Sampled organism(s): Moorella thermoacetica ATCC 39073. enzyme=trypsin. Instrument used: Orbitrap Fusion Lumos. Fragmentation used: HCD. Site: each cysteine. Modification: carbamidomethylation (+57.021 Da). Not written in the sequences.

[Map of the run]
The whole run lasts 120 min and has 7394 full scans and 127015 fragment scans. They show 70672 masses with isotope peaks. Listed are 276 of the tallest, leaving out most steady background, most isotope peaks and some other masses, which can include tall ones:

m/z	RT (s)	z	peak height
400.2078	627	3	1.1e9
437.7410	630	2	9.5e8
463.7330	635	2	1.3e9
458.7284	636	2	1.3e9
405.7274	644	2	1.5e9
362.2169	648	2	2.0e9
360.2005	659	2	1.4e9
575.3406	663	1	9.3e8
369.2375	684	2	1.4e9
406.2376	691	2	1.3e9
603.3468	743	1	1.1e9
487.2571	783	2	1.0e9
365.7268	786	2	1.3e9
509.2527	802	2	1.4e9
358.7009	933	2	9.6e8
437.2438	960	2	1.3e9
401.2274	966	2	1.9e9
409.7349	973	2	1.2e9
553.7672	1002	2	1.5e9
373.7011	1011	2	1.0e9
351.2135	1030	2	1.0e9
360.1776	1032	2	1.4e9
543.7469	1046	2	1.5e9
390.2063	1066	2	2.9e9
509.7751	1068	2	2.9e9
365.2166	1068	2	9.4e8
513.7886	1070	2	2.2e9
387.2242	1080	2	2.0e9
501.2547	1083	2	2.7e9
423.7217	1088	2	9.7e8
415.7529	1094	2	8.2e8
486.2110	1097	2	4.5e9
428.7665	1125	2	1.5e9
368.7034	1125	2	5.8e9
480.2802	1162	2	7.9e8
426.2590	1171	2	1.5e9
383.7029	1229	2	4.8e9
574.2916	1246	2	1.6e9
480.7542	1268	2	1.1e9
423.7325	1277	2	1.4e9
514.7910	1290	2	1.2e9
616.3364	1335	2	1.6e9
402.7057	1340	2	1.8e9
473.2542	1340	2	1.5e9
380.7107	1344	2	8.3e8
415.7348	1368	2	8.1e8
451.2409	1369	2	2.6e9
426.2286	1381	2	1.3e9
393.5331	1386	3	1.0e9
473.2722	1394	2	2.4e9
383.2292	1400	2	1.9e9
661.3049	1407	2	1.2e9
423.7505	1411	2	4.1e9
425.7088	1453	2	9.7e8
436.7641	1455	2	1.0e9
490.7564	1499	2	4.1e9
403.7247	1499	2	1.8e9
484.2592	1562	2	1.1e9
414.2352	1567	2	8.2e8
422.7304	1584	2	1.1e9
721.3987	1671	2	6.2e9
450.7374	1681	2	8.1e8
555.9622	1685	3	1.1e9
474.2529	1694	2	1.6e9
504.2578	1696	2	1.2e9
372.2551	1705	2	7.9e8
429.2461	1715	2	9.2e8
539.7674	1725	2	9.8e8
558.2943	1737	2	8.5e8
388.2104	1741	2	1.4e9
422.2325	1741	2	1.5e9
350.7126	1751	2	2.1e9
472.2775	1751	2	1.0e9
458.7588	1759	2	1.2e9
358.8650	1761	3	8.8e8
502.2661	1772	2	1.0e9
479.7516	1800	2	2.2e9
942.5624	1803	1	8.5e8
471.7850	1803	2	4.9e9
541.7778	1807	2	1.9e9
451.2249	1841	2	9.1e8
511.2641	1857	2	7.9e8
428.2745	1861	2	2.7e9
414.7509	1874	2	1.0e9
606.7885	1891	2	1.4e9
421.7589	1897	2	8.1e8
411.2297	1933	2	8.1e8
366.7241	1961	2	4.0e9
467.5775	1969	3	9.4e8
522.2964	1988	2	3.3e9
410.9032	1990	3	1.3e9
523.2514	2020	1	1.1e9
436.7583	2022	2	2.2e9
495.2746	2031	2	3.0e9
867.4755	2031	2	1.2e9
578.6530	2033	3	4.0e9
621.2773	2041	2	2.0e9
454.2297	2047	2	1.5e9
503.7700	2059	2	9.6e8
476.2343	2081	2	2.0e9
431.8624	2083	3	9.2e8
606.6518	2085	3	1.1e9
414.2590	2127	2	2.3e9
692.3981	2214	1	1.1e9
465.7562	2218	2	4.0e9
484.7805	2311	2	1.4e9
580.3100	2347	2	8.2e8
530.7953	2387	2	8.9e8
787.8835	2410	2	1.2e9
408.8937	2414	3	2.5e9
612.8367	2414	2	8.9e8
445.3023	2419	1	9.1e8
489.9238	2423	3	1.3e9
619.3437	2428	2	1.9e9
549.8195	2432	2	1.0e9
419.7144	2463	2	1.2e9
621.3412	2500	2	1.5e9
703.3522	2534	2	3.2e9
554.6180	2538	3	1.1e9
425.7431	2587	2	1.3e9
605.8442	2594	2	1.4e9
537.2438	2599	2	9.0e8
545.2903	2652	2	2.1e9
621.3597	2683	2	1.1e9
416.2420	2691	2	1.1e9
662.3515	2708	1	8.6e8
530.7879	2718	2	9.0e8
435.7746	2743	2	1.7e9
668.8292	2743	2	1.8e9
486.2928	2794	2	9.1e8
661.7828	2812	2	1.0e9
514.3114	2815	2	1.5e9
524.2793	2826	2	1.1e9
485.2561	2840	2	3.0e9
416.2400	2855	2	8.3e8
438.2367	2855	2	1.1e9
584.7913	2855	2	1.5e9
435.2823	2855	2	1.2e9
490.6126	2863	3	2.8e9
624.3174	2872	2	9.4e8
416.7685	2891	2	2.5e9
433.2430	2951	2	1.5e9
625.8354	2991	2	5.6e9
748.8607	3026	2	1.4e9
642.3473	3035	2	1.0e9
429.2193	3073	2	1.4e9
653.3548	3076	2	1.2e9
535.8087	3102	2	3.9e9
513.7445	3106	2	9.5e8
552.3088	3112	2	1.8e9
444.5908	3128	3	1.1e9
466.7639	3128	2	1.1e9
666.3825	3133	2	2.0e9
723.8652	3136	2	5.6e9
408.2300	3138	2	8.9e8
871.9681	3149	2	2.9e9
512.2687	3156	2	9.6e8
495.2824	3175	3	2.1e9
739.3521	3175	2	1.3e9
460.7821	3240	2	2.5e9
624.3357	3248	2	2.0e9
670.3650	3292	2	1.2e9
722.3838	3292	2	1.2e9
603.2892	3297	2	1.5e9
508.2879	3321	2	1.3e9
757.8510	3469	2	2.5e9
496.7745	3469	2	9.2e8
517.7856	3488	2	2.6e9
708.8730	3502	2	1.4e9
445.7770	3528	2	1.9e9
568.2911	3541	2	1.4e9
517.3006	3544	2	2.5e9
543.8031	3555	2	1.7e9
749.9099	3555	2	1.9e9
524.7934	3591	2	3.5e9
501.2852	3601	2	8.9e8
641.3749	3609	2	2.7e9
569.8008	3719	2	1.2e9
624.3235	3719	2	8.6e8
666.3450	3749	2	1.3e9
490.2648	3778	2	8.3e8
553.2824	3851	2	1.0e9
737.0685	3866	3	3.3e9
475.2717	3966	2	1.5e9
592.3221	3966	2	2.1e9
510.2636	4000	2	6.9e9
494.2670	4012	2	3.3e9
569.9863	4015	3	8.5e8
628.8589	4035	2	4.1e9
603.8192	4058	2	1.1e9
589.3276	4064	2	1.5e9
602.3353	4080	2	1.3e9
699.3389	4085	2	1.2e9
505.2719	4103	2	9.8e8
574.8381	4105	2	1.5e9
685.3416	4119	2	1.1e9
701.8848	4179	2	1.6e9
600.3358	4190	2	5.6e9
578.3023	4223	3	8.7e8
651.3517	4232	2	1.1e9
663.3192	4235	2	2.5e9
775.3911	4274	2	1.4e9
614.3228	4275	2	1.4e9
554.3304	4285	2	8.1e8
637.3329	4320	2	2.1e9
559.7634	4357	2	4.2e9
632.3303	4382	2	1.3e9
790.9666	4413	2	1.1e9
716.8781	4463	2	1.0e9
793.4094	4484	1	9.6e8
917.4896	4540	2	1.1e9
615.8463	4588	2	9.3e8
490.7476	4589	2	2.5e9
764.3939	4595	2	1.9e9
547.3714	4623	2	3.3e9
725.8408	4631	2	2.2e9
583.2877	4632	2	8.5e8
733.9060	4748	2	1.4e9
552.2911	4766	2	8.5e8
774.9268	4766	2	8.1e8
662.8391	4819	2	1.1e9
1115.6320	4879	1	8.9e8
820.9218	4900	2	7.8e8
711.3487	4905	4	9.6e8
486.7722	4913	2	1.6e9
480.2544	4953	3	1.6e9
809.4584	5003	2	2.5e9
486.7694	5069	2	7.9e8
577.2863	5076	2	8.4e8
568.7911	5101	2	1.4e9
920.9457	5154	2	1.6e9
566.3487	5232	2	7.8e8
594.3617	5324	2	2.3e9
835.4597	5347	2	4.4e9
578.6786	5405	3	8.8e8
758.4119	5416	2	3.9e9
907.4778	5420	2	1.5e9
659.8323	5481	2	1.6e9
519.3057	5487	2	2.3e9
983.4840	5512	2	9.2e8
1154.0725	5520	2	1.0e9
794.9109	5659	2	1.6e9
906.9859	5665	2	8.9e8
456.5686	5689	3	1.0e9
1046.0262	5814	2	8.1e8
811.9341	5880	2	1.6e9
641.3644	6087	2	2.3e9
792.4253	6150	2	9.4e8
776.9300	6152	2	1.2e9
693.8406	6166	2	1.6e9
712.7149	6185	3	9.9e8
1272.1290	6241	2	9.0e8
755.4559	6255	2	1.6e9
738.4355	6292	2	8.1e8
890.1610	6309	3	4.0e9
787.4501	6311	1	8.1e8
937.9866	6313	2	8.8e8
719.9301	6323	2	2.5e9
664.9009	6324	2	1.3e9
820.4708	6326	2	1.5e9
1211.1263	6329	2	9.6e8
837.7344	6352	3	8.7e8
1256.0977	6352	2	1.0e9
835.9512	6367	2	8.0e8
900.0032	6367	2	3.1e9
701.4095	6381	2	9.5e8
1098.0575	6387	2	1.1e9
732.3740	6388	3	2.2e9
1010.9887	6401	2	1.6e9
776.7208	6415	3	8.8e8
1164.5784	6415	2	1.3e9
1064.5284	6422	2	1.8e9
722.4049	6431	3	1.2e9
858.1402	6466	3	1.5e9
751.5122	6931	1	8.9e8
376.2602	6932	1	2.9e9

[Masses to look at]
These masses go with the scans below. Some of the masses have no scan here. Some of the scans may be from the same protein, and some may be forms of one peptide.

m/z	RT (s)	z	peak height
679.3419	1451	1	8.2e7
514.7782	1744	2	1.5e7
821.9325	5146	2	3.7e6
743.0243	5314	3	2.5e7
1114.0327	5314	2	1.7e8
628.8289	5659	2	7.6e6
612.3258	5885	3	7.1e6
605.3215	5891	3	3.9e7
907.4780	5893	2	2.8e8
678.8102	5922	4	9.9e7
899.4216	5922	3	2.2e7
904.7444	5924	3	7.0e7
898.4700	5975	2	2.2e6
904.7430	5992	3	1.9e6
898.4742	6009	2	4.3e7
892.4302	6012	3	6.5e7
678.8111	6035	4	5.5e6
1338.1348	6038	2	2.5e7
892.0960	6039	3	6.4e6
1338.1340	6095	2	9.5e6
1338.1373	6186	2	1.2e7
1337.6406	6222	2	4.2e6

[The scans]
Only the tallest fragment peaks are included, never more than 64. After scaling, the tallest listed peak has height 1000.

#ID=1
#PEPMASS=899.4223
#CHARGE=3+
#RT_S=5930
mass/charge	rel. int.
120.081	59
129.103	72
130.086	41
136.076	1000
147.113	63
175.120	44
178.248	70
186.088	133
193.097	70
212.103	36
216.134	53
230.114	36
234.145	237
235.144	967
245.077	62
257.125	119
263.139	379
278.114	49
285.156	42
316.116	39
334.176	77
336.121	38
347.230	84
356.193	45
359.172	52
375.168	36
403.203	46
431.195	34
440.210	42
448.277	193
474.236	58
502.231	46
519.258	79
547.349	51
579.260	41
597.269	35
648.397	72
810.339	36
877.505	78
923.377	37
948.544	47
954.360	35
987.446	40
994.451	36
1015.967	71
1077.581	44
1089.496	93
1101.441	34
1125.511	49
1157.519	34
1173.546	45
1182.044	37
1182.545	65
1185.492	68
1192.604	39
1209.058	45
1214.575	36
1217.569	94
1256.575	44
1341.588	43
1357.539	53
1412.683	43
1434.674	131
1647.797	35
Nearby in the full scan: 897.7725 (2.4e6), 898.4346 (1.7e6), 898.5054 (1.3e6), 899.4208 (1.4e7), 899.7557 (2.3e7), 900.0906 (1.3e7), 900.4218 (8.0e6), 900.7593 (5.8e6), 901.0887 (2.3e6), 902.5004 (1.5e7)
Fragment assignments: no assignments
Best candidate: no reliable match

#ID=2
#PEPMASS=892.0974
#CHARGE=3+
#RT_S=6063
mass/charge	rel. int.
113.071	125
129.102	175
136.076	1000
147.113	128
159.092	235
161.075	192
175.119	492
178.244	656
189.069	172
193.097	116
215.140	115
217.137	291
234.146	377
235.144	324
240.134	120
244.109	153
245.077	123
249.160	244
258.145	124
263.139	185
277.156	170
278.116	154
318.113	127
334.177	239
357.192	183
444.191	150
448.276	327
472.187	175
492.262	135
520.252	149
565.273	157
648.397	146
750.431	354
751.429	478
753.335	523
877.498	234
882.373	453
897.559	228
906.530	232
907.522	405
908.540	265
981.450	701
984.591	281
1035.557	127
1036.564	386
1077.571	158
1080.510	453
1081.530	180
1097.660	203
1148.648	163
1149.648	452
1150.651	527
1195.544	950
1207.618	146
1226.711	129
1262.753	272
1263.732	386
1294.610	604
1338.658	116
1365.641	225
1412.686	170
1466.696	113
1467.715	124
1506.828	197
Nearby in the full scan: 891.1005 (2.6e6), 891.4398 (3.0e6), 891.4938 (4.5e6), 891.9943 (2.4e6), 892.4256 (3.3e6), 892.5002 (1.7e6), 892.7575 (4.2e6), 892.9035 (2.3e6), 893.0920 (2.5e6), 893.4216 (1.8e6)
Fragment assignments:
m/z 129.102: y1-H2O+
m/z 136.076: immonium Y
m/z 147.113: y1+
m/z 234.146: y2+
m/z 235.144: a2+
m/z 263.139: b2+
m/z 334.177: b3+
m/z 448.276: y4+
m/z 648.397: y6+
m/z 877.498: y8+
m/z 1077.571: y10+
m/z 1338.658: y12-NH3+
m/z 1412.686: y13+
Best candidate: YVANAFGYYNVGYDEATQTVTISK - 90%
Protein: Copper amine oxidase-like protein (Moth_2343, Q2RG10)

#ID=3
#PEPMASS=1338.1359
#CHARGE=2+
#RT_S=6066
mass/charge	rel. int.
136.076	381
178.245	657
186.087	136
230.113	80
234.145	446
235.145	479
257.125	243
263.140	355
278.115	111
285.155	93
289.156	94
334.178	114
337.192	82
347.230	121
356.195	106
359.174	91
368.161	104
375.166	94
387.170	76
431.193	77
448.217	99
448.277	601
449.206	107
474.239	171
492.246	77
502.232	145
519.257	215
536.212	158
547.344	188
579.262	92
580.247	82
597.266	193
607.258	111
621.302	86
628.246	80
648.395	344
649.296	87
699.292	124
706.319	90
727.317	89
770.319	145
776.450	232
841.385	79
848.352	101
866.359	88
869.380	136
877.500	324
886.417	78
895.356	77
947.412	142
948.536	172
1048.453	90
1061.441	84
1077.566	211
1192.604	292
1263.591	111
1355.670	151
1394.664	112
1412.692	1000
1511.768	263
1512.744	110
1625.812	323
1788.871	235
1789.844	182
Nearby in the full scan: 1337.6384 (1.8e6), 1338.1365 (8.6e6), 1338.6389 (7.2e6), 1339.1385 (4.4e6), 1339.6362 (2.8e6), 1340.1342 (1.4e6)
Fragment assignments:
m/z 136.076: immonium Y
m/z 186.087: AN internal
m/z 230.113: TQ internal
m/z 234.145: y2+
m/z 235.145: a2+
m/z 257.125: ANA internal
m/z 263.140: b2+
m/z 278.115: YN internal
m/z 285.155: VAN internal
m/z 334.178: b3+
m/z 347.230: y3+
m/z 356.195: VANA internal
m/z 368.161: FGY internal
m/z 431.193: b4-NH3+
m/z 448.217: b4+
m/z 448.277: y4+
m/z 502.232: b5-NH3+
m/z 519.257: b5+
m/z 547.344: y5+
m/z 648.395: y6+
m/z 649.296: b6-NH3+
m/z 706.319: b7-NH3+
m/z 776.450: y7+
m/z 869.380: b8-NH3+
m/z 877.500: y8+
m/z 886.417: b8+
m/z 948.536: y9+
m/z 1077.566: y10+
m/z 1192.604: y11+
m/z 1355.670: y12+
m/z 1394.664: y13-H2O+
m/z 1412.692: y13+
m/z 1511.768: y14+
m/z 1625.812: y15+
m/z 1788.871: y16+
Best candidate: YVANAFGYYNVGYDEATQTVTISK picked at isotope +1 - 85%
Protein: Copper amine oxidase-like protein (Moth_2343, Q2RG10)

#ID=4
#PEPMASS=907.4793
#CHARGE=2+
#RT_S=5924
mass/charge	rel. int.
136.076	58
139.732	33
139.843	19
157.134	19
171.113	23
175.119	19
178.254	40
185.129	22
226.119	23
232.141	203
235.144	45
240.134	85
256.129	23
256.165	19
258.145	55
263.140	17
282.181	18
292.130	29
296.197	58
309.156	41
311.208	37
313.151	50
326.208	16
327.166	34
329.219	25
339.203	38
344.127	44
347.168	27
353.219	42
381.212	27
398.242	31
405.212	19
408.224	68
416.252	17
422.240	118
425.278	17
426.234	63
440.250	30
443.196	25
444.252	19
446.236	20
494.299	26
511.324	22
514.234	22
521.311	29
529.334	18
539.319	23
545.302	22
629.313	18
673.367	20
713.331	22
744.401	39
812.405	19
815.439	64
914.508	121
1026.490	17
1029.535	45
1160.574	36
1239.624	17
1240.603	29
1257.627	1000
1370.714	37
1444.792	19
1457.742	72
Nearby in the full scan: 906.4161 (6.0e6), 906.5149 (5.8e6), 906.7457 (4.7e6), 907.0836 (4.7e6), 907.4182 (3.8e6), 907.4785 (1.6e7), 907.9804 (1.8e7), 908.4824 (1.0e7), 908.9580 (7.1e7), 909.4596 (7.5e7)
Fragment assignments:
m/z 171.113: b2+
m/z 175.119: y1+
m/z 232.141: y2+
m/z 240.134: b3-H2O+
m/z 258.145: b3+
m/z 339.203: b4-H2O+
m/z 344.127: PMD internal
m/z 347.168: y3+
m/z 398.242: AQVV internal
m/z 426.234: b5-H2O+
m/z 443.196: PMDV internal
m/z 446.236: y4+
m/z 514.234: PMDVA internal
m/z 539.319: b6-H2O+
m/z 545.302: y5+
m/z 629.313: y12++
m/z 673.367: y6+
m/z 744.401: y7+
m/z 815.439: y8+
m/z 914.508: y9+
m/z 1029.535: y10+
m/z 1160.574: y11+
m/z 1239.624: y12-H2O+
m/z 1240.603: y12-NH3+
m/z 1257.627: y12+
m/z 1370.714: y13+
m/z 1457.742: y14+
Best candidate: LGSVSIPMDVAAQVVN[+0.9840]GR - 99%
Protein: Copper amine oxidase-like protein (Moth_2343, Q2RG10)

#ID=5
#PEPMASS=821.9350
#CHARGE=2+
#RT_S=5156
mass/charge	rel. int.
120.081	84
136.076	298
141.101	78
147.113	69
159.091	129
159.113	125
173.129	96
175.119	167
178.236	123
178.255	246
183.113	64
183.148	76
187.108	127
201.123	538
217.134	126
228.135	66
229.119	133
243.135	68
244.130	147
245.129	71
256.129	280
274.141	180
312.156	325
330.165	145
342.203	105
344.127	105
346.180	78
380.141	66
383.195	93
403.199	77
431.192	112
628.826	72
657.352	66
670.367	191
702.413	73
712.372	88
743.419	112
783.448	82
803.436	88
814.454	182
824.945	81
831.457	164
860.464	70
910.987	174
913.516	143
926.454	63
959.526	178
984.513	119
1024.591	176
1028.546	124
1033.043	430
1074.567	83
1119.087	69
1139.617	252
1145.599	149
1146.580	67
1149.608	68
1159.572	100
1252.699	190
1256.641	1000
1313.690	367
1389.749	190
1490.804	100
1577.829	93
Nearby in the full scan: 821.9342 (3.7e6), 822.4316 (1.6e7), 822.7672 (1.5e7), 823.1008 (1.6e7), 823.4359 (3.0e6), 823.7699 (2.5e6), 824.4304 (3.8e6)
Fragment assignments:
m/z 159.113: a2+
m/z 175.119: y1+
m/z 187.108: b2+
m/z 256.129: b3-H2O+
m/z 274.141: b3+
m/z 344.127: PMD internal
m/z 346.180: y3+
m/z 628.826: y12++
m/z 743.419: y7+
m/z 814.454: y8+
m/z 913.516: y9+
m/z 1028.546: y10+
m/z 1159.572: y11+
m/z 1256.641: y12+
Best candidate: SVSIPMDVAAQVVNGR - 99%
Protein: Copper amine oxidase-like protein (Moth_2343, Q2RG10)

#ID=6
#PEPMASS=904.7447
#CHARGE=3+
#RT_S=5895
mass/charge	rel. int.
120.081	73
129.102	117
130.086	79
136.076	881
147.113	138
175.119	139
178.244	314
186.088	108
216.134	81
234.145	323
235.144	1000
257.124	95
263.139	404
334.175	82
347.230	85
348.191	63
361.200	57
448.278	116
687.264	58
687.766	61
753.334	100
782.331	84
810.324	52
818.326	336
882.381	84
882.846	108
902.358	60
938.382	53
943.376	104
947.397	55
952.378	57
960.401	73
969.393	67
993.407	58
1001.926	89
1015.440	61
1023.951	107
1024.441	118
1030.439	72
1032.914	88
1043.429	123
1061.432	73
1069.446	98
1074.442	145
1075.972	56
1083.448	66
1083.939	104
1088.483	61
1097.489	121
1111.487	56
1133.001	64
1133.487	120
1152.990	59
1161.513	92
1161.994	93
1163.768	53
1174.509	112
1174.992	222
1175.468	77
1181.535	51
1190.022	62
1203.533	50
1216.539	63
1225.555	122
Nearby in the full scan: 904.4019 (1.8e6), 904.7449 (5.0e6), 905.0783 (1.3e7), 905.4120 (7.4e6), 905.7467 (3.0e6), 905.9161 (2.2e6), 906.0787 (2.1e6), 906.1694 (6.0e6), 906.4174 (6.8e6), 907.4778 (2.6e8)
Fragment assignments:
m/z 120.081: immonium F
m/z 129.102: y1-H2O+
m/z 130.086: y1-NH3+
m/z 136.076: immonium Y
m/z 147.113: y1+
m/z 186.088: AN internal
m/z 216.134: y2-H2O+
m/z 234.145: y2+
m/z 235.144: a2+
m/z 257.124: ANA internal
m/z 263.139: b2+
m/z 334.175: b3+
m/z 347.230: y3+
m/z 448.278: y4+
m/z 1015.440: y18-NH3++
m/z 1023.951: y18++
m/z 1088.483: y19-H2O++
m/z 1097.489: y19++
m/z 1133.001: y20++
m/z 1181.535: y21-NH3++
m/z 1190.022: y21++
m/z 1216.539: y22-H2O++
m/z 1225.555: y22++
Best candidate: YVANAFGYYNVGYDEATQTVTISK with a potassium ion in place of a proton (+37.956 Da); the site is not settled - 40%
Protein: Copper amine oxidase-like protein (Moth_2343, Q2RG10), if the peptide is right

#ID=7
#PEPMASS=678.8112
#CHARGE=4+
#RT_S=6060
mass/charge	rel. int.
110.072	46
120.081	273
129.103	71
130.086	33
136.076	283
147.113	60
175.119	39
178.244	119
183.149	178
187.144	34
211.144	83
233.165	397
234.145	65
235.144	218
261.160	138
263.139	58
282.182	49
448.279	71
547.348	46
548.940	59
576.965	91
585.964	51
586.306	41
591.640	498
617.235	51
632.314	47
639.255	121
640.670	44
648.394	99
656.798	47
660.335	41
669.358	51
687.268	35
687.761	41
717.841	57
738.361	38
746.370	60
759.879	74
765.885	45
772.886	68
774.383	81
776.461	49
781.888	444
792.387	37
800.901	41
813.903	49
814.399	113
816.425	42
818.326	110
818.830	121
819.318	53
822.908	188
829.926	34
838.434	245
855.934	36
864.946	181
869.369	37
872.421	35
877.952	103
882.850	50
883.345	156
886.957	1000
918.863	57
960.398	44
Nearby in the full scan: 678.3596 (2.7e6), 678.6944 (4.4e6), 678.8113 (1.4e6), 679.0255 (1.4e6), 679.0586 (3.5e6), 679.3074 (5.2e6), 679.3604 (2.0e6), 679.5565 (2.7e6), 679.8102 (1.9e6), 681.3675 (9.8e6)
Fragment assignments:
m/z 120.081: immonium F
m/z 129.103: y1-H2O+
m/z 130.086: y1-NH3+
m/z 136.076: immonium Y
m/z 147.113: y1+
m/z 234.145: y2+
m/z 235.144: a2+
m/z 263.139: b2+
m/z 448.279: y4+
m/z 547.348: y5+
m/z 648.394: y6+
m/z 776.461: y7+
Best candidate: YVANAFGYYNVGYDEATQTVTISK plus a potassium ion in place of a proton (+37.956 Da), site not determined - 40%
Protein: Copper amine oxidase-like protein (Moth_2343, Q2RG10), if the peptide is right

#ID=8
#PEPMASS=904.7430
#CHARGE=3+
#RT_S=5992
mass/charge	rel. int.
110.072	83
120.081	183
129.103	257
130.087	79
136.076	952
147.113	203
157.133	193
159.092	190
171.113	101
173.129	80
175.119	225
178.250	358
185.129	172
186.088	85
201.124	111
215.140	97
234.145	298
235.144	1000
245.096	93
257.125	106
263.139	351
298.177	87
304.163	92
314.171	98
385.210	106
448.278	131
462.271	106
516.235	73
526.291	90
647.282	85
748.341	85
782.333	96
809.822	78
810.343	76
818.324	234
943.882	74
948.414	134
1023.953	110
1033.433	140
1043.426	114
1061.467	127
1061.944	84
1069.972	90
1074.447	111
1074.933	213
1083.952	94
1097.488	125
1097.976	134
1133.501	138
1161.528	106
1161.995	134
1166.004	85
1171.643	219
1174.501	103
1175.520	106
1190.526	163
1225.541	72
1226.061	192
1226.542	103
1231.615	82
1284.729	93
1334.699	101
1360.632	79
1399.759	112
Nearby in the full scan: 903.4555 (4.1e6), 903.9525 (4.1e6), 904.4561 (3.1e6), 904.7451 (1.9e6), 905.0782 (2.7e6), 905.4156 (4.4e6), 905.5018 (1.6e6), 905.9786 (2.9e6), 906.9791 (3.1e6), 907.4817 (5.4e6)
Fragment assignments:
m/z 120.081: immonium F
m/z 129.103: y1-H2O+
m/z 130.087: y1-NH3+
m/z 136.076: immonium Y
m/z 147.113: y1+
m/z 234.145: y2+
m/z 235.144: a2+
m/z 257.125: ANA internal
m/z 263.139: b2+
m/z 448.278: y4+
m/z 1023.953: y18++
m/z 1097.488: y19++
m/z 1225.541: y22++
Best candidate: YVANAFGYYNVGYDEATQTVTISK + a calcium ion in place of two protons (+37.947 Da) (site open) - 40%
Protein: Copper amine oxidase-like protein (Moth_2343, Q2RG10), if the peptide is right

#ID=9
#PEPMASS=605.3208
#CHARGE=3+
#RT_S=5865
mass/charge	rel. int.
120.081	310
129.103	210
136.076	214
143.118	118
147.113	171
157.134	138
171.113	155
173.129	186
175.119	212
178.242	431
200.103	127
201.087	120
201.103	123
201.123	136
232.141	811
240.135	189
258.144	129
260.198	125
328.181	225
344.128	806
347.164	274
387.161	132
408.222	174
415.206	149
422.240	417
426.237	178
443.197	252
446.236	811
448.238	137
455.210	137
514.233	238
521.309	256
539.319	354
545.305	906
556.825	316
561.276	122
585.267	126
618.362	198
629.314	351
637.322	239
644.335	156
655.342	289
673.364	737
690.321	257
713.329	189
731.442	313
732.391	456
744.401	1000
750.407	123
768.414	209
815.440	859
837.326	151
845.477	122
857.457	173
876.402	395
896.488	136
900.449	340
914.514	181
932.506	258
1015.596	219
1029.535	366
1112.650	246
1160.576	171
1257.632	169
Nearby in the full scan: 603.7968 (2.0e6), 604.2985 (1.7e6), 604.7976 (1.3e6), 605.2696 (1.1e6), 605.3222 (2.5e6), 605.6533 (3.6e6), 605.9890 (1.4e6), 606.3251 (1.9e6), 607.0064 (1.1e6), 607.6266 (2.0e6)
Same neutral mass as scan 4, at another charge. Shared peaks include that scan's y6+, y7+, y8+, y9+, y10+, y11+, y12+ and y12++.
Fragment assignments:
m/z 143.118: a2+
m/z 171.113: b2+
m/z 173.129: SI-CO internal
m/z 175.119: y1+
m/z 200.103: AQ internal
m/z 201.123: SI internal
m/z 232.141: y2+
m/z 240.135: b3-H2O+
m/z 258.144: b3+
m/z 344.128: PMD internal
m/z 347.164: y3+
m/z 408.222: y8++
m/z 426.237: b5-H2O+
m/z 443.197: PMDV internal
m/z 446.236: y4+
m/z 514.233: PMDVA internal
m/z 539.319: b6-H2O+
m/z 545.305: y5+
m/z 585.267: PMDVAA internal
m/z 629.314: y12++
m/z 673.364: y6+
m/z 744.401: y7+
m/z 815.440: y8+
m/z 900.449: b9+
m/z 914.514: y9+
m/z 1029.535: y10+
m/z 1160.576: y11+
m/z 1257.632: y12+
Best candidate: LGSVSIPMDVAAQVVN[+0.9840]GR - 99%
Protein: Copper amine oxidase-like protein (Moth_2343, Q2RG10)

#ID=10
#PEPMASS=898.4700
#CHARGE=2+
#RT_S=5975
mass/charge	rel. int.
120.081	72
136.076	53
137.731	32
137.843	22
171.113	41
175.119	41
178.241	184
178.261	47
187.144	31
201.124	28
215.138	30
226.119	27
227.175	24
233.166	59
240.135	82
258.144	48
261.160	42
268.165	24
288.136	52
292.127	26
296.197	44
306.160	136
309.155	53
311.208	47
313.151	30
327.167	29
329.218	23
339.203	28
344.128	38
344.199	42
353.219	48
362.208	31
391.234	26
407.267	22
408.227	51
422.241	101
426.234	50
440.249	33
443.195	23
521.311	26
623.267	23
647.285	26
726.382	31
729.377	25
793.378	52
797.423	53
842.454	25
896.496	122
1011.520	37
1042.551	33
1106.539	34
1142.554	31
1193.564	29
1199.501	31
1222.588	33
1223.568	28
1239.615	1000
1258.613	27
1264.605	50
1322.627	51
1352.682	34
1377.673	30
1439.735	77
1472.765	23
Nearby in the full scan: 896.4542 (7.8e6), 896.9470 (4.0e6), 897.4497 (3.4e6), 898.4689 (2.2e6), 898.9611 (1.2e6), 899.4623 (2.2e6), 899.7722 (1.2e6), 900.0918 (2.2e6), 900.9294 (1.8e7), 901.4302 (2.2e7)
Against scan 9, this peptide measures about 18.02 Da lighter. Shared peaks include scan 9's b2+, b3+ and y1+. Moved by the same mass: that scan's y7+ to 726.382, y8+ to 797.423, y9+ to 896.496, y10+ to 1011.520, y11+ to 1142.554.
Fragment assignments:
m/z 171.113: b2+
m/z 175.119: y1+
m/z 201.124: SI internal
m/z 240.135: b3-H2O+
m/z 258.144: b3+
m/z 339.203: b4-H2O+
m/z 344.128: PMD internal
m/z 426.234: b5-H2O+
m/z 443.195: PMDV internal
m/z 726.382: y7+
m/z 797.423: y8+
m/z 896.496: y9+
m/z 1011.520: y10+
m/z 1142.554: y11+
m/z 1222.588: y12-NH3+
m/z 1239.615: y12+
m/z 1352.682: y13+
m/z 1439.735: y14+
Best candidate: LGSVSIPMDVAAQVVN[-17.0265]GR - 55%; or LGSVSIPMDVAAQ[-17.0265]VVNGR - 15%
Too few site-determining ions to place the modification firmly.
Protein: Copper amine oxidase-like protein (Moth_2343, Q2RG10), if the peptide is right

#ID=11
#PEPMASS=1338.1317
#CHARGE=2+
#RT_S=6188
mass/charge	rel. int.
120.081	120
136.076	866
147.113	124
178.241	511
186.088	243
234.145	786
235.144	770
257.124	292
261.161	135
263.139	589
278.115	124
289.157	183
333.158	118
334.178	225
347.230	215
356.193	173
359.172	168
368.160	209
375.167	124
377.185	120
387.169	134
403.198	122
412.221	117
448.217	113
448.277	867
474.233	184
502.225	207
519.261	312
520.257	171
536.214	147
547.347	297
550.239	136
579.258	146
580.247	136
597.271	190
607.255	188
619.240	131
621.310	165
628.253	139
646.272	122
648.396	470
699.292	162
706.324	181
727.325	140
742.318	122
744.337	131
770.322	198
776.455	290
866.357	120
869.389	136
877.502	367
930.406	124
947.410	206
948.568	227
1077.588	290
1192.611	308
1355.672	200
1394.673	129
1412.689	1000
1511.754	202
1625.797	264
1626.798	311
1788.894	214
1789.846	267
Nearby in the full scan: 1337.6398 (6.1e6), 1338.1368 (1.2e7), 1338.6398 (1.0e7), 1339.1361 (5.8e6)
Compared with scan 2, the neutral mass is about 0.98 Da heavier. Recurring here: that scan's b3+, y1+, y2+, y4+, y6+, y8+, y10+ and y13+.
Fragment assignments:
m/z 120.081: immonium F
m/z 136.076: immonium Y
m/z 147.113: y1+
m/z 186.088: AN internal
m/z 234.145: y2+
m/z 235.144: a2+
m/z 257.124: ANA internal
m/z 263.139: b2+
m/z 333.158: NAF internal
m/z 334.178: b3+
m/z 347.230: y3+
m/z 356.193: VANA internal
m/z 368.160: FGY internal
m/z 448.217: b4+
m/z 448.277: y4+
m/z 502.225: b5-NH3+
m/z 519.261: b5+
m/z 547.347: y5+
m/z 648.396: y6+
m/z 706.324: b7-NH3+
m/z 776.455: y7+
m/z 869.389: b8-NH3+
m/z 877.502: y8+
m/z 1077.588: y10+
m/z 1192.611: y11+
m/z 1355.672: y12+
m/z 1394.673: y13-H2O+
m/z 1412.689: y13+
m/z 1511.754: y14+
m/z 1626.798: y15+
m/z 1789.846: y16+
Best candidate: YVANAFGYYN[+0.9840]VGYDEATQTVTISK - 90%
Protein: Copper amine oxidase-like protein (Moth_2343, Q2RG10)

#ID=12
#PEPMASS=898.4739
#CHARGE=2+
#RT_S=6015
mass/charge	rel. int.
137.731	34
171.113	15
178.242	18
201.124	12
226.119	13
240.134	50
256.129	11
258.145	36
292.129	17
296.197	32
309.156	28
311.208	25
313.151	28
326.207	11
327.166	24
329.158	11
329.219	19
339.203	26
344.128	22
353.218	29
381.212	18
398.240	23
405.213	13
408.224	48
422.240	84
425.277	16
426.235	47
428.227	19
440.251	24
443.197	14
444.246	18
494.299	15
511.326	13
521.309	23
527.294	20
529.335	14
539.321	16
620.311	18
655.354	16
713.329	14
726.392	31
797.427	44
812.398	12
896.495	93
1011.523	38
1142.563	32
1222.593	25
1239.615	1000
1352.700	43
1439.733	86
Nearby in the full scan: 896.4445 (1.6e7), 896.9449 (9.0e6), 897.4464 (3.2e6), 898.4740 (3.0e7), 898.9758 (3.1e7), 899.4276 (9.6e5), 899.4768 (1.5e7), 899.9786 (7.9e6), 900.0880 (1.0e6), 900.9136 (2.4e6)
Against scan 9, this peptide measures about 18.01 Da lighter. Shared peaks include that scan's b2+ and b3+. Moved by the same mass: that scan's y3+ to 329.158, y4+ to 428.227, y5+ to 527.294, y6+ to 655.354, y7+ to 726.392.
Fragment assignments:
m/z 171.113: b2+
m/z 201.124: SI internal
m/z 240.134: b3-H2O+
m/z 258.145: b3+
m/z 329.158: y3+
m/z 339.203: b4-H2O+
m/z 344.128: PMD internal
m/z 398.240: AQVV internal
m/z 426.235: b5-H2O+
m/z 428.227: y4+
m/z 443.197: PMDV internal
m/z 444.246: b5+
m/z 527.294: y5+
m/z 539.321: b6-H2O+
m/z 620.311: y12++
m/z 655.354: y6+
m/z 726.392: y7+
m/z 797.427: y8+
m/z 896.495: y9+
m/z 1011.523: y10+
m/z 1142.563: y11+
m/z 1222.593: y12-NH3+
m/z 1239.615: y12+
m/z 1352.700: y13+
m/z 1439.733: y14+
Best candidate: LGSVSIPMDVAAQVVN[-17.0265]GR - 70%
Protein: Copper amine oxidase-like protein (Moth_2343, Q2RG10), if the peptide is right

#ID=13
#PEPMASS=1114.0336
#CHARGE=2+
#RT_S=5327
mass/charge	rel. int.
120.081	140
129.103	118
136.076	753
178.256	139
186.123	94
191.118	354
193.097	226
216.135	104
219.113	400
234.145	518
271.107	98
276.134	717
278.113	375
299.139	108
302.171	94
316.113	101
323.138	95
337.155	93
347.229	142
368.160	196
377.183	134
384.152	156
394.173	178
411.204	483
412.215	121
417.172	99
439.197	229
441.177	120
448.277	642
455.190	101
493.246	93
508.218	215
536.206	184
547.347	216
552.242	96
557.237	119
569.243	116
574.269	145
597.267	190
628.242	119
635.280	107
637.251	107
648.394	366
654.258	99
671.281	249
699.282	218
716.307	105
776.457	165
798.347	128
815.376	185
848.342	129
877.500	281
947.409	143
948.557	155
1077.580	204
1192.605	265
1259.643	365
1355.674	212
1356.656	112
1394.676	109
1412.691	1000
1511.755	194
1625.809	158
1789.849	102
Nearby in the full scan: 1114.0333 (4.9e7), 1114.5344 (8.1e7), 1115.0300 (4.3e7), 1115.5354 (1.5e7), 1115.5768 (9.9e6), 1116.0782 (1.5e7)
Relative to scan 2, this peptide measures about 447.22 Da lighter. Recurring here: scan 2's y2+, y4+, y6+, y8+, y10+ and y13+.
Fragment assignments:
m/z 120.081: immonium F
m/z 129.103: y1-H2O+
m/z 136.076: immonium Y
m/z 191.118: a2+
m/z 216.135: y2-H2O+
m/z 219.113: b2+
m/z 234.145: y2+
m/z 276.134: b3+
m/z 278.113: YN internal
m/z 302.171: TVT internal
m/z 316.113: DEA internal
m/z 347.229: y3+
m/z 368.160: FGY internal
m/z 377.183: YNV internal
m/z 411.204: a4+
m/z 439.197: b4+
m/z 441.177: YYN internal
m/z 448.277: y4+
m/z 547.347: y5+
m/z 648.394: y6+
m/z 699.282: b6-NH3+
m/z 716.307: b6+
m/z 776.457: y7+
m/z 798.347: b7-NH3+
m/z 815.376: b7+
m/z 877.500: y8+
m/z 1077.580: y10+
m/z 1192.605: y11+
m/z 1355.674: y12+
m/z 1394.676: y13-H2O+
m/z 1412.691: y13+
m/z 1511.755: y14+
m/z 1625.809: y15+
Best candidate: AFGYYNVGYDEATQTVTISK - 99%
Protein: Copper amine oxidase-like protein (Moth_2343, Q2RG10)

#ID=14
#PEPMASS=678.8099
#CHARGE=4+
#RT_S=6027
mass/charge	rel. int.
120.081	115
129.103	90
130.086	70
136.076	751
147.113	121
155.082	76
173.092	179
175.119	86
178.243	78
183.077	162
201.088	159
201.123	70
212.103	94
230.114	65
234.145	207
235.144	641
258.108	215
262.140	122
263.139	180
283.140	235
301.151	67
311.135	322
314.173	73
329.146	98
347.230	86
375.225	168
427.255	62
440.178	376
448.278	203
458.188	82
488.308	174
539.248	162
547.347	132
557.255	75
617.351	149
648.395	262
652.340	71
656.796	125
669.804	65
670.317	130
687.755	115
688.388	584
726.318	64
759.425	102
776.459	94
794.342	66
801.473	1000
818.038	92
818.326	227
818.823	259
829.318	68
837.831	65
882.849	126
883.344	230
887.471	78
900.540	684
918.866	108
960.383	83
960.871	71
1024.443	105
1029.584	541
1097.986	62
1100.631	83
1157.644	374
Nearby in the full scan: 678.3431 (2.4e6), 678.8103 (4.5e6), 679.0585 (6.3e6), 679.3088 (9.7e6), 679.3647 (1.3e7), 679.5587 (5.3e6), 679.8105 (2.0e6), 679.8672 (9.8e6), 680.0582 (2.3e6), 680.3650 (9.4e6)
Fragment assignments:
m/z 120.081: immonium F
m/z 129.103: y1-H2O+
m/z 130.086: y1-NH3+
m/z 136.076: immonium Y
m/z 147.113: y1+
m/z 234.145: y2+
m/z 235.144: a2+
m/z 263.139: b2+
m/z 283.140: ATQ-H2O internal
m/z 301.151: ATQ internal
m/z 347.230: y3+
m/z 448.278: y4+
m/z 547.347: y5+
m/z 648.395: y6+
m/z 759.425: y7-NH3+
m/z 776.459: y7+
Best candidate: YVANAFGYYNVGYDEATQTVTISK and a calcium ion in place of two protons (+37.947 Da), position not fixed by the fragments - 40%
Protein: Copper amine oxidase-like protein (Moth_2343, Q2RG10), if the peptide is right

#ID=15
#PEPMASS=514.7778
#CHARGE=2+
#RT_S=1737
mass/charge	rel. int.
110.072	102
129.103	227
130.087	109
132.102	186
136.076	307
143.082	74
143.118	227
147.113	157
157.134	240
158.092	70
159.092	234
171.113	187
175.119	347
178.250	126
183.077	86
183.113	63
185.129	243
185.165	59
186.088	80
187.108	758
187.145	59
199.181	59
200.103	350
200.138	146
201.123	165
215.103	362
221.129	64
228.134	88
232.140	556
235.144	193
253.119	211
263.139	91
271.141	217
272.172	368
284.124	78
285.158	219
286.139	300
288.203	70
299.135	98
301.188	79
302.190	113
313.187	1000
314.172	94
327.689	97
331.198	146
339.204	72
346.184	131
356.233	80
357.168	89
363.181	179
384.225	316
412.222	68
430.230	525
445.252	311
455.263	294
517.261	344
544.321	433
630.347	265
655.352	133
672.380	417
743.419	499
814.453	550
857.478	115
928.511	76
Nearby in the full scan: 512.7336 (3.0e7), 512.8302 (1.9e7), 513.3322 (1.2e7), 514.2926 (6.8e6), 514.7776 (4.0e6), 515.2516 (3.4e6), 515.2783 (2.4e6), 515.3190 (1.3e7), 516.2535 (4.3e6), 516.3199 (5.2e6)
Compared with scan 5, this peptide measures about 614.31 Da lighter. The peaks in common include that scan's y1+, y3+, y7+ and y8+.
Fragment assignments:
m/z 158.092: y1-NH3+
m/z 175.119: y1+
m/z 187.108: a2+
m/z 215.103: b2+
m/z 232.140: y2+
m/z 271.141: AAQ internal
m/z 286.139: b3+
m/z 313.187: VVN internal
m/z 346.184: y3+
m/z 445.252: y4+
m/z 544.321: y5+
m/z 655.352: y6-NH3+
m/z 672.380: y6+
m/z 743.419: y7+
m/z 814.453: y8+
Best candidate: DVAAQVVNGR - 99%
Protein: Copper amine oxidase-like protein (Moth_2343, Q2RG10)

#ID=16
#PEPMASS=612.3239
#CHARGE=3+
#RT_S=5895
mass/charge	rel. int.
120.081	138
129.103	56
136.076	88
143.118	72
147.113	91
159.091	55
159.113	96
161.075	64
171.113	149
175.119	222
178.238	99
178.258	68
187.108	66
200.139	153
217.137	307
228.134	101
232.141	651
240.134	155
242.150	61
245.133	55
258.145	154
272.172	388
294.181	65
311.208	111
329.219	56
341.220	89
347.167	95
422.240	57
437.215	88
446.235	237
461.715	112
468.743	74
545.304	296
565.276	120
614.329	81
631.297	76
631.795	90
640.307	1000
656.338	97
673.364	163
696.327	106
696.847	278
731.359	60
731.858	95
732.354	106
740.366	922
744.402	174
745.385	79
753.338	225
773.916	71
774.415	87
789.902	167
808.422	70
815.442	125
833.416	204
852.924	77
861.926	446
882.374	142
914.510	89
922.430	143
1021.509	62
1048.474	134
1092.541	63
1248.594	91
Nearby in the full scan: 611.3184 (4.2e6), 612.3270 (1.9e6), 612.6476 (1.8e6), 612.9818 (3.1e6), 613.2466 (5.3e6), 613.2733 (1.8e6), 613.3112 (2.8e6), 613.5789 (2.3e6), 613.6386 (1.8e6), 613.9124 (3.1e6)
Fragment assignments:
m/z 143.118: a2+
m/z 171.113: b2+
m/z 175.119: y1+
m/z 232.141: y2+
m/z 240.134: b3-H2O+
m/z 258.145: b3+
m/z 631.297: y12-NH3++
m/z 631.795: y12-NH3++ iso1
m/z 731.359: y14-NH3++
m/z 731.858: y14-NH3++ iso1
m/z 732.354: y14-NH3++ iso2
m/z 852.924: y17-NH3++
m/z 922.430: b9+
m/z 1021.509: b10+
m/z 1092.541: b11+
Best candidate: LGSVSIPMDVAAQVVNGR with a sodium ion in place of a proton (+21.982 Da) (unlocalised) - 40%
Protein: Copper amine oxidase-like protein (Moth_2343, Q2RG10), if the peptide is right

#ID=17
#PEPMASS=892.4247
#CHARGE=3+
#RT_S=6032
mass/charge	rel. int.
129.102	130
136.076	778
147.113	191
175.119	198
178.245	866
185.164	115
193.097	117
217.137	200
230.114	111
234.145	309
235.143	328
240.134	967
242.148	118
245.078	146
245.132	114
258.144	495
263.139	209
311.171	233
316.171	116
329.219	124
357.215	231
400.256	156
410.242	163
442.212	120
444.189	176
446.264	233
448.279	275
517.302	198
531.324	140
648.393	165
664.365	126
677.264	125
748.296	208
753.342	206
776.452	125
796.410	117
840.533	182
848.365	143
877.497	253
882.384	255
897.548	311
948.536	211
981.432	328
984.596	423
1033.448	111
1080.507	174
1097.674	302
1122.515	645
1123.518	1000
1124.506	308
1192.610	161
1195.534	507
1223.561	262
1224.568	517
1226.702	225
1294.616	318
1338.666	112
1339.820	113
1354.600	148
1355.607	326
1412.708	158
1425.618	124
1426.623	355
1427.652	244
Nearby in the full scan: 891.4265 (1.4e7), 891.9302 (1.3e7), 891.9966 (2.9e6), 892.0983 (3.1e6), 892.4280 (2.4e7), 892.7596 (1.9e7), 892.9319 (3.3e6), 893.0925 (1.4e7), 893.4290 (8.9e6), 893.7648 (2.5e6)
Fragment assignments:
m/z 129.102: y1-H2O+
m/z 136.076: immonium Y
m/z 147.113: y1+
m/z 234.145: y2+
m/z 235.143: a2+
m/z 263.139: b2+
m/z 329.219: y3-H2O+
m/z 448.279: y4+
m/z 648.393: y6+
m/z 776.452: y7+
m/z 877.497: y8+
m/z 948.536: y9+
m/z 1192.610: y11+
Best candidate: YVAN[+0.9840]AFGYYNVGYDEATQTVTISK - 45%; or YVANAFGYYN[+0.9840]VGYDEATQTVTISK - 30%; or YVANAFGYYNVGYDEATQTVTISK picked at isotope +1 - 10%
A deamidated peptide is hard to tell from a heavier isotope of the unmodified one.
Protein: Copper amine oxidase-like protein (Moth_2343, Q2RG10)

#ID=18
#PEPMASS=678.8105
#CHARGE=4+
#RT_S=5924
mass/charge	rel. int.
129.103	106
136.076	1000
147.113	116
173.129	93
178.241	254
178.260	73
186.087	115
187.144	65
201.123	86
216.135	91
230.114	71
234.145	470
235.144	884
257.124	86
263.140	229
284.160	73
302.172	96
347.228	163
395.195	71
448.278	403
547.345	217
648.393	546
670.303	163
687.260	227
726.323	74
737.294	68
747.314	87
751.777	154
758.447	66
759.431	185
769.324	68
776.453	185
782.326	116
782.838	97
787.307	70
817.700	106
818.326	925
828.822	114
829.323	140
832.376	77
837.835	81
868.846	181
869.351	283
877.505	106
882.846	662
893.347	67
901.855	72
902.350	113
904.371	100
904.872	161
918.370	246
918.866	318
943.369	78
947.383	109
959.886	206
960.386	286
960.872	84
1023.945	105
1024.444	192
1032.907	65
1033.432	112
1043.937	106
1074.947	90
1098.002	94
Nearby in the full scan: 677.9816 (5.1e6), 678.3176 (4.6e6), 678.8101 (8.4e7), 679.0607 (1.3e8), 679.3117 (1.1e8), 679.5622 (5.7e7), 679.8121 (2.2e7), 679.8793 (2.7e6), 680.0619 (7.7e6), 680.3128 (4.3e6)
Fragment assignments:
m/z 129.103: y1-H2O+
m/z 136.076: immonium Y
m/z 147.113: y1+
m/z 216.135: y2-H2O+
m/z 234.145: y2+
m/z 235.144: a2+
m/z 257.124: ANA internal
m/z 263.140: b2+
m/z 284.160: TVT-H2O internal
m/z 302.172: TVT internal
m/z 347.228: y3+
m/z 448.278: y4+
m/z 547.345: y5+
m/z 648.393: y6+
m/z 758.447: y7-H2O+
m/z 759.431: y7-NH3+
m/z 776.453: y7+
m/z 832.376: y15++
m/z 877.505: y8+
m/z 1023.945: y18++
m/z 1024.444: y18++ iso1
Best candidate: YVANAFGYYNVGYDEATQTVTISK + a calcium ion in place of two protons (+37.947 Da) (site open) - 40%
Protein: Copper amine oxidase-like protein (Moth_2343, Q2RG10), if the peptide is right

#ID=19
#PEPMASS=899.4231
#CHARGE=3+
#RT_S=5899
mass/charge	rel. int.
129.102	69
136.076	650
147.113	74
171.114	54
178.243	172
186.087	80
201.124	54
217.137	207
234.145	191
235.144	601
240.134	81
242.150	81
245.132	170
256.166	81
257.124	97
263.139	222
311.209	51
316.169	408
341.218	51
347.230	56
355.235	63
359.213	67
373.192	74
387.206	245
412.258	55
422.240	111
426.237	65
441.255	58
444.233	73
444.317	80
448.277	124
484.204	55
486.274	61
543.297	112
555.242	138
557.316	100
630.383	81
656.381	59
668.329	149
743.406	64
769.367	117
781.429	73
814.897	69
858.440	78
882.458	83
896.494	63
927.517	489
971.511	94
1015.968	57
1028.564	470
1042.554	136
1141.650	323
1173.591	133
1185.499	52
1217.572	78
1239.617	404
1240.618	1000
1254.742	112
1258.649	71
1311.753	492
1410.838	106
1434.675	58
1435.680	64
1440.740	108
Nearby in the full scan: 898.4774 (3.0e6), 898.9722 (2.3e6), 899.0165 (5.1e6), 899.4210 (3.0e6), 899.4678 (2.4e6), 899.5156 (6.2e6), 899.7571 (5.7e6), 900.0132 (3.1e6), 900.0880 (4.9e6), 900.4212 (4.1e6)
Fragment assignments:
m/z 129.102: y1-H2O+
m/z 136.076: immonium Y
m/z 147.113: y1+
m/z 234.145: y2+
m/z 235.144: a2+
m/z 245.132: b2-H2O+
m/z 257.124: ANA internal
m/z 263.139: b2+
m/z 316.169: b3-H2O+
m/z 347.230: y3+
m/z 448.277: y4+
m/z 630.383: y6-H2O+
m/z 1015.968: y18++
m/z 1217.572: y22++
m/z 1434.675: y13+
m/z 1435.680: y13+ iso1
Best candidate: YVANAFGYYNVGYDEATQTVTISK and a sodium ion in place of a proton (+21.982 Da), position not fixed by the fragments - 40%
Protein: Copper amine oxidase-like protein (Moth_2343, Q2RG10), if the peptide is right

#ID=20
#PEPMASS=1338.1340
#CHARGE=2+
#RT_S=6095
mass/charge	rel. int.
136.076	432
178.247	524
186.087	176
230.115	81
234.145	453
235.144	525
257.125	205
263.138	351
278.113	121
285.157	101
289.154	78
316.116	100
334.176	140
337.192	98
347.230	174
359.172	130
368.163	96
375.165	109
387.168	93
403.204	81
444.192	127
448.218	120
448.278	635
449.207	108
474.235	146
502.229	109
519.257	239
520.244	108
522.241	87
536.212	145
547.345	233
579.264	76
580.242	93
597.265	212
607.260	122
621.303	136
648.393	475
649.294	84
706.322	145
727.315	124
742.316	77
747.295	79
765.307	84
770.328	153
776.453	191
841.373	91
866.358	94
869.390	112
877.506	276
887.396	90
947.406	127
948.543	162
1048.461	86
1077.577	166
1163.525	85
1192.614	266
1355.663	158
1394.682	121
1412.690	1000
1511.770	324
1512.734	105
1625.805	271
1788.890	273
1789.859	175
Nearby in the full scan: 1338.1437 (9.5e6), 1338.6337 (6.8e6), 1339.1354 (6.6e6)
The same precursor as scan 11, but 2 min earlier. A modification may sit on another residue here, which would move the fragments between the two sites. Recurring here: scan 11's y6+, y7+, y8+, y10+, y11+, y12+, y13+ and y14+.
Fragment assignments:
m/z 136.076: immonium Y
m/z 230.115: TQ internal
m/z 234.145: y2+
m/z 235.144: a2+
m/z 263.138: b2+
m/z 278.113: YN internal
m/z 316.116: DEA internal
m/z 334.176: b3+
m/z 347.230: y3+
m/z 368.163: FGY internal
m/z 448.278: y4+
m/z 449.207: b4+
m/z 502.229: b5-H2O+
m/z 520.244: b5+
m/z 547.345: y5+
m/z 648.393: y6+
m/z 649.294: b6-H2O+
m/z 706.322: b7-H2O+
m/z 776.453: y7+
m/z 869.390: b8-H2O+
m/z 877.506: y8+
m/z 887.396: b8+
m/z 948.543: y9+
m/z 1077.577: y10+
m/z 1192.614: y11+
m/z 1355.663: y12+
m/z 1394.682: y13-H2O+
m/z 1412.690: y13+
m/z 1511.770: y14+
m/z 1625.805: y15+
m/z 1788.890: y16+
Best candidate: YVAN[+0.9840]AFGYYNVGYDEATQTVTISK - 70%; or YVANAFGYYNVGYDEATQTVTISK picked at isotope +1 - 20%
A deamidated peptide is hard to tell from a heavier isotope of the unmodified one.
Protein: Copper amine oxidase-like protein (Moth_2343, Q2RG10)

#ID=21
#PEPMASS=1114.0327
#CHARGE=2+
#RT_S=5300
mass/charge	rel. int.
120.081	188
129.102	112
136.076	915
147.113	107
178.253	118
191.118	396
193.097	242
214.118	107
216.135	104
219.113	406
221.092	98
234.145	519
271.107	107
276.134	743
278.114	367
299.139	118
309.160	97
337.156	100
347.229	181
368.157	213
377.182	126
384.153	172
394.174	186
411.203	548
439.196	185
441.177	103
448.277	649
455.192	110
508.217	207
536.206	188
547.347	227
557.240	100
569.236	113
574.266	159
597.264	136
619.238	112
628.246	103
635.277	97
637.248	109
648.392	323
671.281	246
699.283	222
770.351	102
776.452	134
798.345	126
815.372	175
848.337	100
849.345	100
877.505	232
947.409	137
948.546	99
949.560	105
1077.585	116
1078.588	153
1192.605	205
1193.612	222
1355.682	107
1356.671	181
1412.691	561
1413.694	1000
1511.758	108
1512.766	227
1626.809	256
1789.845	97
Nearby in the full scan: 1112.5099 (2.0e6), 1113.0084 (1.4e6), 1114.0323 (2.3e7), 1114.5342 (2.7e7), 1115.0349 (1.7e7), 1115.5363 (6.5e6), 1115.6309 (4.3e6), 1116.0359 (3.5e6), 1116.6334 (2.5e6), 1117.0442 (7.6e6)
Same precursor as scan 13 and at about the same time. Recurring here: that scan's y6+, y7+, y8+, y10+, y11+, y12+, y13+ and y14+.
Fragment assignments:
m/z 120.081: immonium F
m/z 129.102: y1-H2O+
m/z 136.076: immonium Y
m/z 147.113: y1+
m/z 191.118: a2+
m/z 193.097: GY-CO internal
m/z 214.118: NV internal
m/z 216.135: y2-H2O+
m/z 219.113: b2+
m/z 221.092: GY internal
m/z 234.145: y2+
m/z 276.134: b3+
m/z 278.114: YN internal
m/z 347.229: y3+
m/z 377.182: YNV internal
m/z 384.153: GYY internal
m/z 411.203: a4+
m/z 439.196: b4+
m/z 441.177: YYN internal
m/z 448.277: y4+
m/z 547.347: y5+
m/z 648.392: y6+
m/z 699.283: b6-NH3+
m/z 776.452: y7+
m/z 798.345: b7-NH3+
m/z 815.372: b7+
m/z 877.505: y8+
m/z 1077.585: y10+
m/z 1078.588: y10+ iso1
m/z 1192.605: y11+
m/z 1193.612: y11+ iso1
m/z 1355.682: y12+
m/z 1412.691: y13+
m/z 1511.758: y14+
Best candidate: AFGYYNVGYDEATQTVTISK - 99%
Protein: Copper amine oxidase-like protein (Moth_2343, Q2RG10)

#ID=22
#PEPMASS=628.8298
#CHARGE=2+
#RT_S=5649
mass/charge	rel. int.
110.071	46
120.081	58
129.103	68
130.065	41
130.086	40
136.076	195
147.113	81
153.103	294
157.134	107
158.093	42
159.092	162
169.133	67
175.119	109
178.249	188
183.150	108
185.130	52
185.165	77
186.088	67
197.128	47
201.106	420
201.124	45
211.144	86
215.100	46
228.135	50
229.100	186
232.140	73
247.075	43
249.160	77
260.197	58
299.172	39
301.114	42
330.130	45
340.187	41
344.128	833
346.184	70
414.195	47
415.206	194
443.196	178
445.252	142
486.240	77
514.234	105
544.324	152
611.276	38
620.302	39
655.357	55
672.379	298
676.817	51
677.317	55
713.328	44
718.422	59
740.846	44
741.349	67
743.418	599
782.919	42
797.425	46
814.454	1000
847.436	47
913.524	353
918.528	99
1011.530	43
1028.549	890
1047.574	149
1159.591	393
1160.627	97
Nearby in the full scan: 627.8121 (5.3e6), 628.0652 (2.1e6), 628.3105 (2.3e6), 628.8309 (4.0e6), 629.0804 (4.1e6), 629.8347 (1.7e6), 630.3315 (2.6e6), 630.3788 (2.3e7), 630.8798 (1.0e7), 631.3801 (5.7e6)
Compared with scan 15, the neutral mass is about 228.10 Da heavier. Shared peaks include scan 15's y1+, y2+, y3+, y4+, y5+, y6+, y7+ and y8+. Shifted by that mass: that scan's b2+ to 443.196 (b4+ here), b3+ to 514.234 (b5+ here).
Fragment assignments:
m/z 158.093: y1-NH3+
m/z 175.119: y1+
m/z 201.106: a2+
m/z 228.135: QV internal
m/z 229.100: b2+
m/z 232.140: y2+
m/z 247.075: MD internal
m/z 299.172: AQV internal
m/z 344.128: b3+
m/z 346.184: y3+
m/z 443.196: b4+
m/z 445.252: y4+
m/z 486.240: a5+
m/z 514.234: b5+
m/z 544.324: y5+
m/z 655.357: y6-NH3+
m/z 672.379: y6+
m/z 713.328: b7+
m/z 743.418: y7+
m/z 797.425: y8-NH3+
m/z 814.454: y8+
m/z 913.524: y9+
m/z 1011.530: y10-NH3+
m/z 1028.549: y10+
m/z 1159.591: y11+
Best candidate: PMDVAAQVVNGR - 90%
Protein: Copper amine oxidase-like protein (Moth_2343, Q2RG10)

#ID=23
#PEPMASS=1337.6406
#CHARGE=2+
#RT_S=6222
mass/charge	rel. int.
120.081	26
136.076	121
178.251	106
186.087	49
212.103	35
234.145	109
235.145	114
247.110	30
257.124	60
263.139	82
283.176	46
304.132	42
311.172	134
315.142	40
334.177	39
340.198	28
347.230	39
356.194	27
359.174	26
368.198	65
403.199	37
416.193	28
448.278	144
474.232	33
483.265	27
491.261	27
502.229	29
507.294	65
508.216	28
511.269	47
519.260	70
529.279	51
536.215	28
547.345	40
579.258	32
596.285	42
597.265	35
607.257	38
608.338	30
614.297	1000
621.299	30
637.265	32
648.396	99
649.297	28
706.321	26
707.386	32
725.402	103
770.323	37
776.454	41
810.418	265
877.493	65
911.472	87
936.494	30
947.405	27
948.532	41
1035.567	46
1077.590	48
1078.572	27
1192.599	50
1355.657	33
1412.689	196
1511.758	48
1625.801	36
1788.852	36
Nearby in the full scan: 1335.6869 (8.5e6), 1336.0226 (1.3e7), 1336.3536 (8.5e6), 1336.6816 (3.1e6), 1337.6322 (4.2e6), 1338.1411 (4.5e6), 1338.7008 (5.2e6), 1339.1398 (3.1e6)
The same neutral mass as scan 2, in a different charge state, but 3 min later. The peaks in common include that scan's b2+, b3+, y2+, y4+, y6+, y8+, y10+ and y13+.
Fragment assignments:
m/z 120.081: immonium F
m/z 136.076: immonium Y
m/z 234.145: y2+
m/z 235.145: a2+
m/z 257.124: ANA internal
m/z 263.139: b2+
m/z 334.177: b3+
m/z 347.230: y3+
m/z 356.194: VANA internal
m/z 448.278: y4+
m/z 491.261: a5+
m/z 502.229: b5-NH3+
m/z 519.260: b5+
m/z 547.345: y5+
m/z 648.396: y6+
m/z 649.297: b6-NH3+
m/z 706.321: b7-NH3+
m/z 776.454: y7+
m/z 877.493: y8+
m/z 948.532: y9+
m/z 1077.590: y10+
m/z 1192.599: y11+
m/z 1355.657: y12+
m/z 1412.689: y13+
m/z 1511.758: y14+
m/z 1625.801: y15+
m/z 1788.852: y16+
Best candidate: YVANAFGYYNVGYDEATQTVTISK - 99%
Protein: Copper amine oxidase-like protein (Moth_2343, Q2RG10)

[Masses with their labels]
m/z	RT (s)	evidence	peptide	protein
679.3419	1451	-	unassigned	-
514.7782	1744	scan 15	DVAAQVVNGR	Copper amine oxidase-like protein (Q2RG10)
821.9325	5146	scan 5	SVSIPMDVAAQVVNGR	Copper amine oxidase-like protein (Q2RG10)
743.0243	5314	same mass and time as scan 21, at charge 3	AFGYYNVGYDEATQTVTISK	Copper amine oxidase-like protein (Q2RG10)
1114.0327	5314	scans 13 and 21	AFGYYNVGYDEATQTVTISK	Copper amine oxidase-like protein (Q2RG10)
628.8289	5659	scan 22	PMDVAAQVVNGR	Copper amine oxidase-like protein (Q2RG10)
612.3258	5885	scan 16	LGSVSIPMDVAAQVVNGR with a sodium ion in place of a proton (+21.982 Da) (unlocalised) (only a guess)	Copper amine oxidase-like protein (Q2RG10), if the peptide is right
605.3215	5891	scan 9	LGSVSIPMDVAAQVVN[+0.9840]GR	Copper amine oxidase-like protein (Q2RG10)
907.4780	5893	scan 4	LGSVSIPMDVAAQVVN[+0.9840]GR	Copper amine oxidase-like protein (Q2RG10)
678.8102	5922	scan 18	YVANAFGYYNVGYDEATQTVTISK and a calcium ion in place of two protons (+37.947 Da), position not fixed by the fragments (only a guess)	Copper amine oxidase-like protein (Q2RG10), if the peptide is right
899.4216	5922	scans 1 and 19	YVANAFGYYNVGYDEATQTVTISK with a sodium ion in place of a proton (+21.982 Da) (unlocalised) (only a guess)	Copper amine oxidase-like protein (Q2RG10), if the peptide is right
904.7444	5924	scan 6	YVANAFGYYNVGYDEATQTVTISK with a potassium ion in place of a proton (+37.956 Da) (unlocalised) (only a guess)	Copper amine oxidase-like protein (Q2RG10), if the peptide is right
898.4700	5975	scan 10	LGSVSIPMDVAAQVVN[-17.0265]GR (uncertain)	Copper amine oxidase-like protein (Q2RG10), if the peptide is right
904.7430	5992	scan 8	YVANAFGYYNVGYDEATQTVTISK plus a calcium ion in place of two protons (+37.947 Da), site not determined (only a guess)	Copper amine oxidase-like protein (Q2RG10), if the peptide is right
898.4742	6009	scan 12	LGSVSIPMDVAAQVVN[-17.0265]GR (uncertain)	Copper amine oxidase-like protein (Q2RG10), if the peptide is right
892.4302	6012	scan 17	YVAN[+0.9840]AFGYYNVGYDEATQTVTISK (uncertain)	Copper amine oxidase-like protein (Q2RG10)
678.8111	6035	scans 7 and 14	YVANAFGYYNVGYDEATQTVTISK, carrying a calcium ion in place of two protons (+37.947 Da) at an undetermined site (only a guess)	Copper amine oxidase-like protein (Q2RG10), if the peptide is right
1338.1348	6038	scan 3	YVANAFGYYNVGYDEATQTVTISK picked at isotope +1	Copper amine oxidase-like protein (Q2RG10)
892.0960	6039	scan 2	YVANAFGYYNVGYDEATQTVTISK	Copper amine oxidase-like protein (Q2RG10)
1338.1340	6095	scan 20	YVAN[+0.9840]AFGYYNVGYDEATQTVTISK (uncertain)	Copper amine oxidase-like protein (Q2RG10)
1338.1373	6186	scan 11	YVANAFGYYN[+0.9840]VGYDEATQTVTISK	Copper amine oxidase-like protein (Q2RG10)
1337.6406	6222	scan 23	YVANAFGYYNVGYDEATQTVTISK	Copper amine oxidase-like protein (Q2RG10)

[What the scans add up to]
- Scans 2, 3, 4, 5, 9, 11, 13, 15, 17, 20, 21, 22 and 23: 6 peptides of Copper amine oxidase-like protein (Moth_2343, Q2RG10). These scans cover residues 704-721 and 728-751 of its 751 residues. Scans 6, 7, 8, 10, 12, 14, 16, 18 and 19 may belong here too.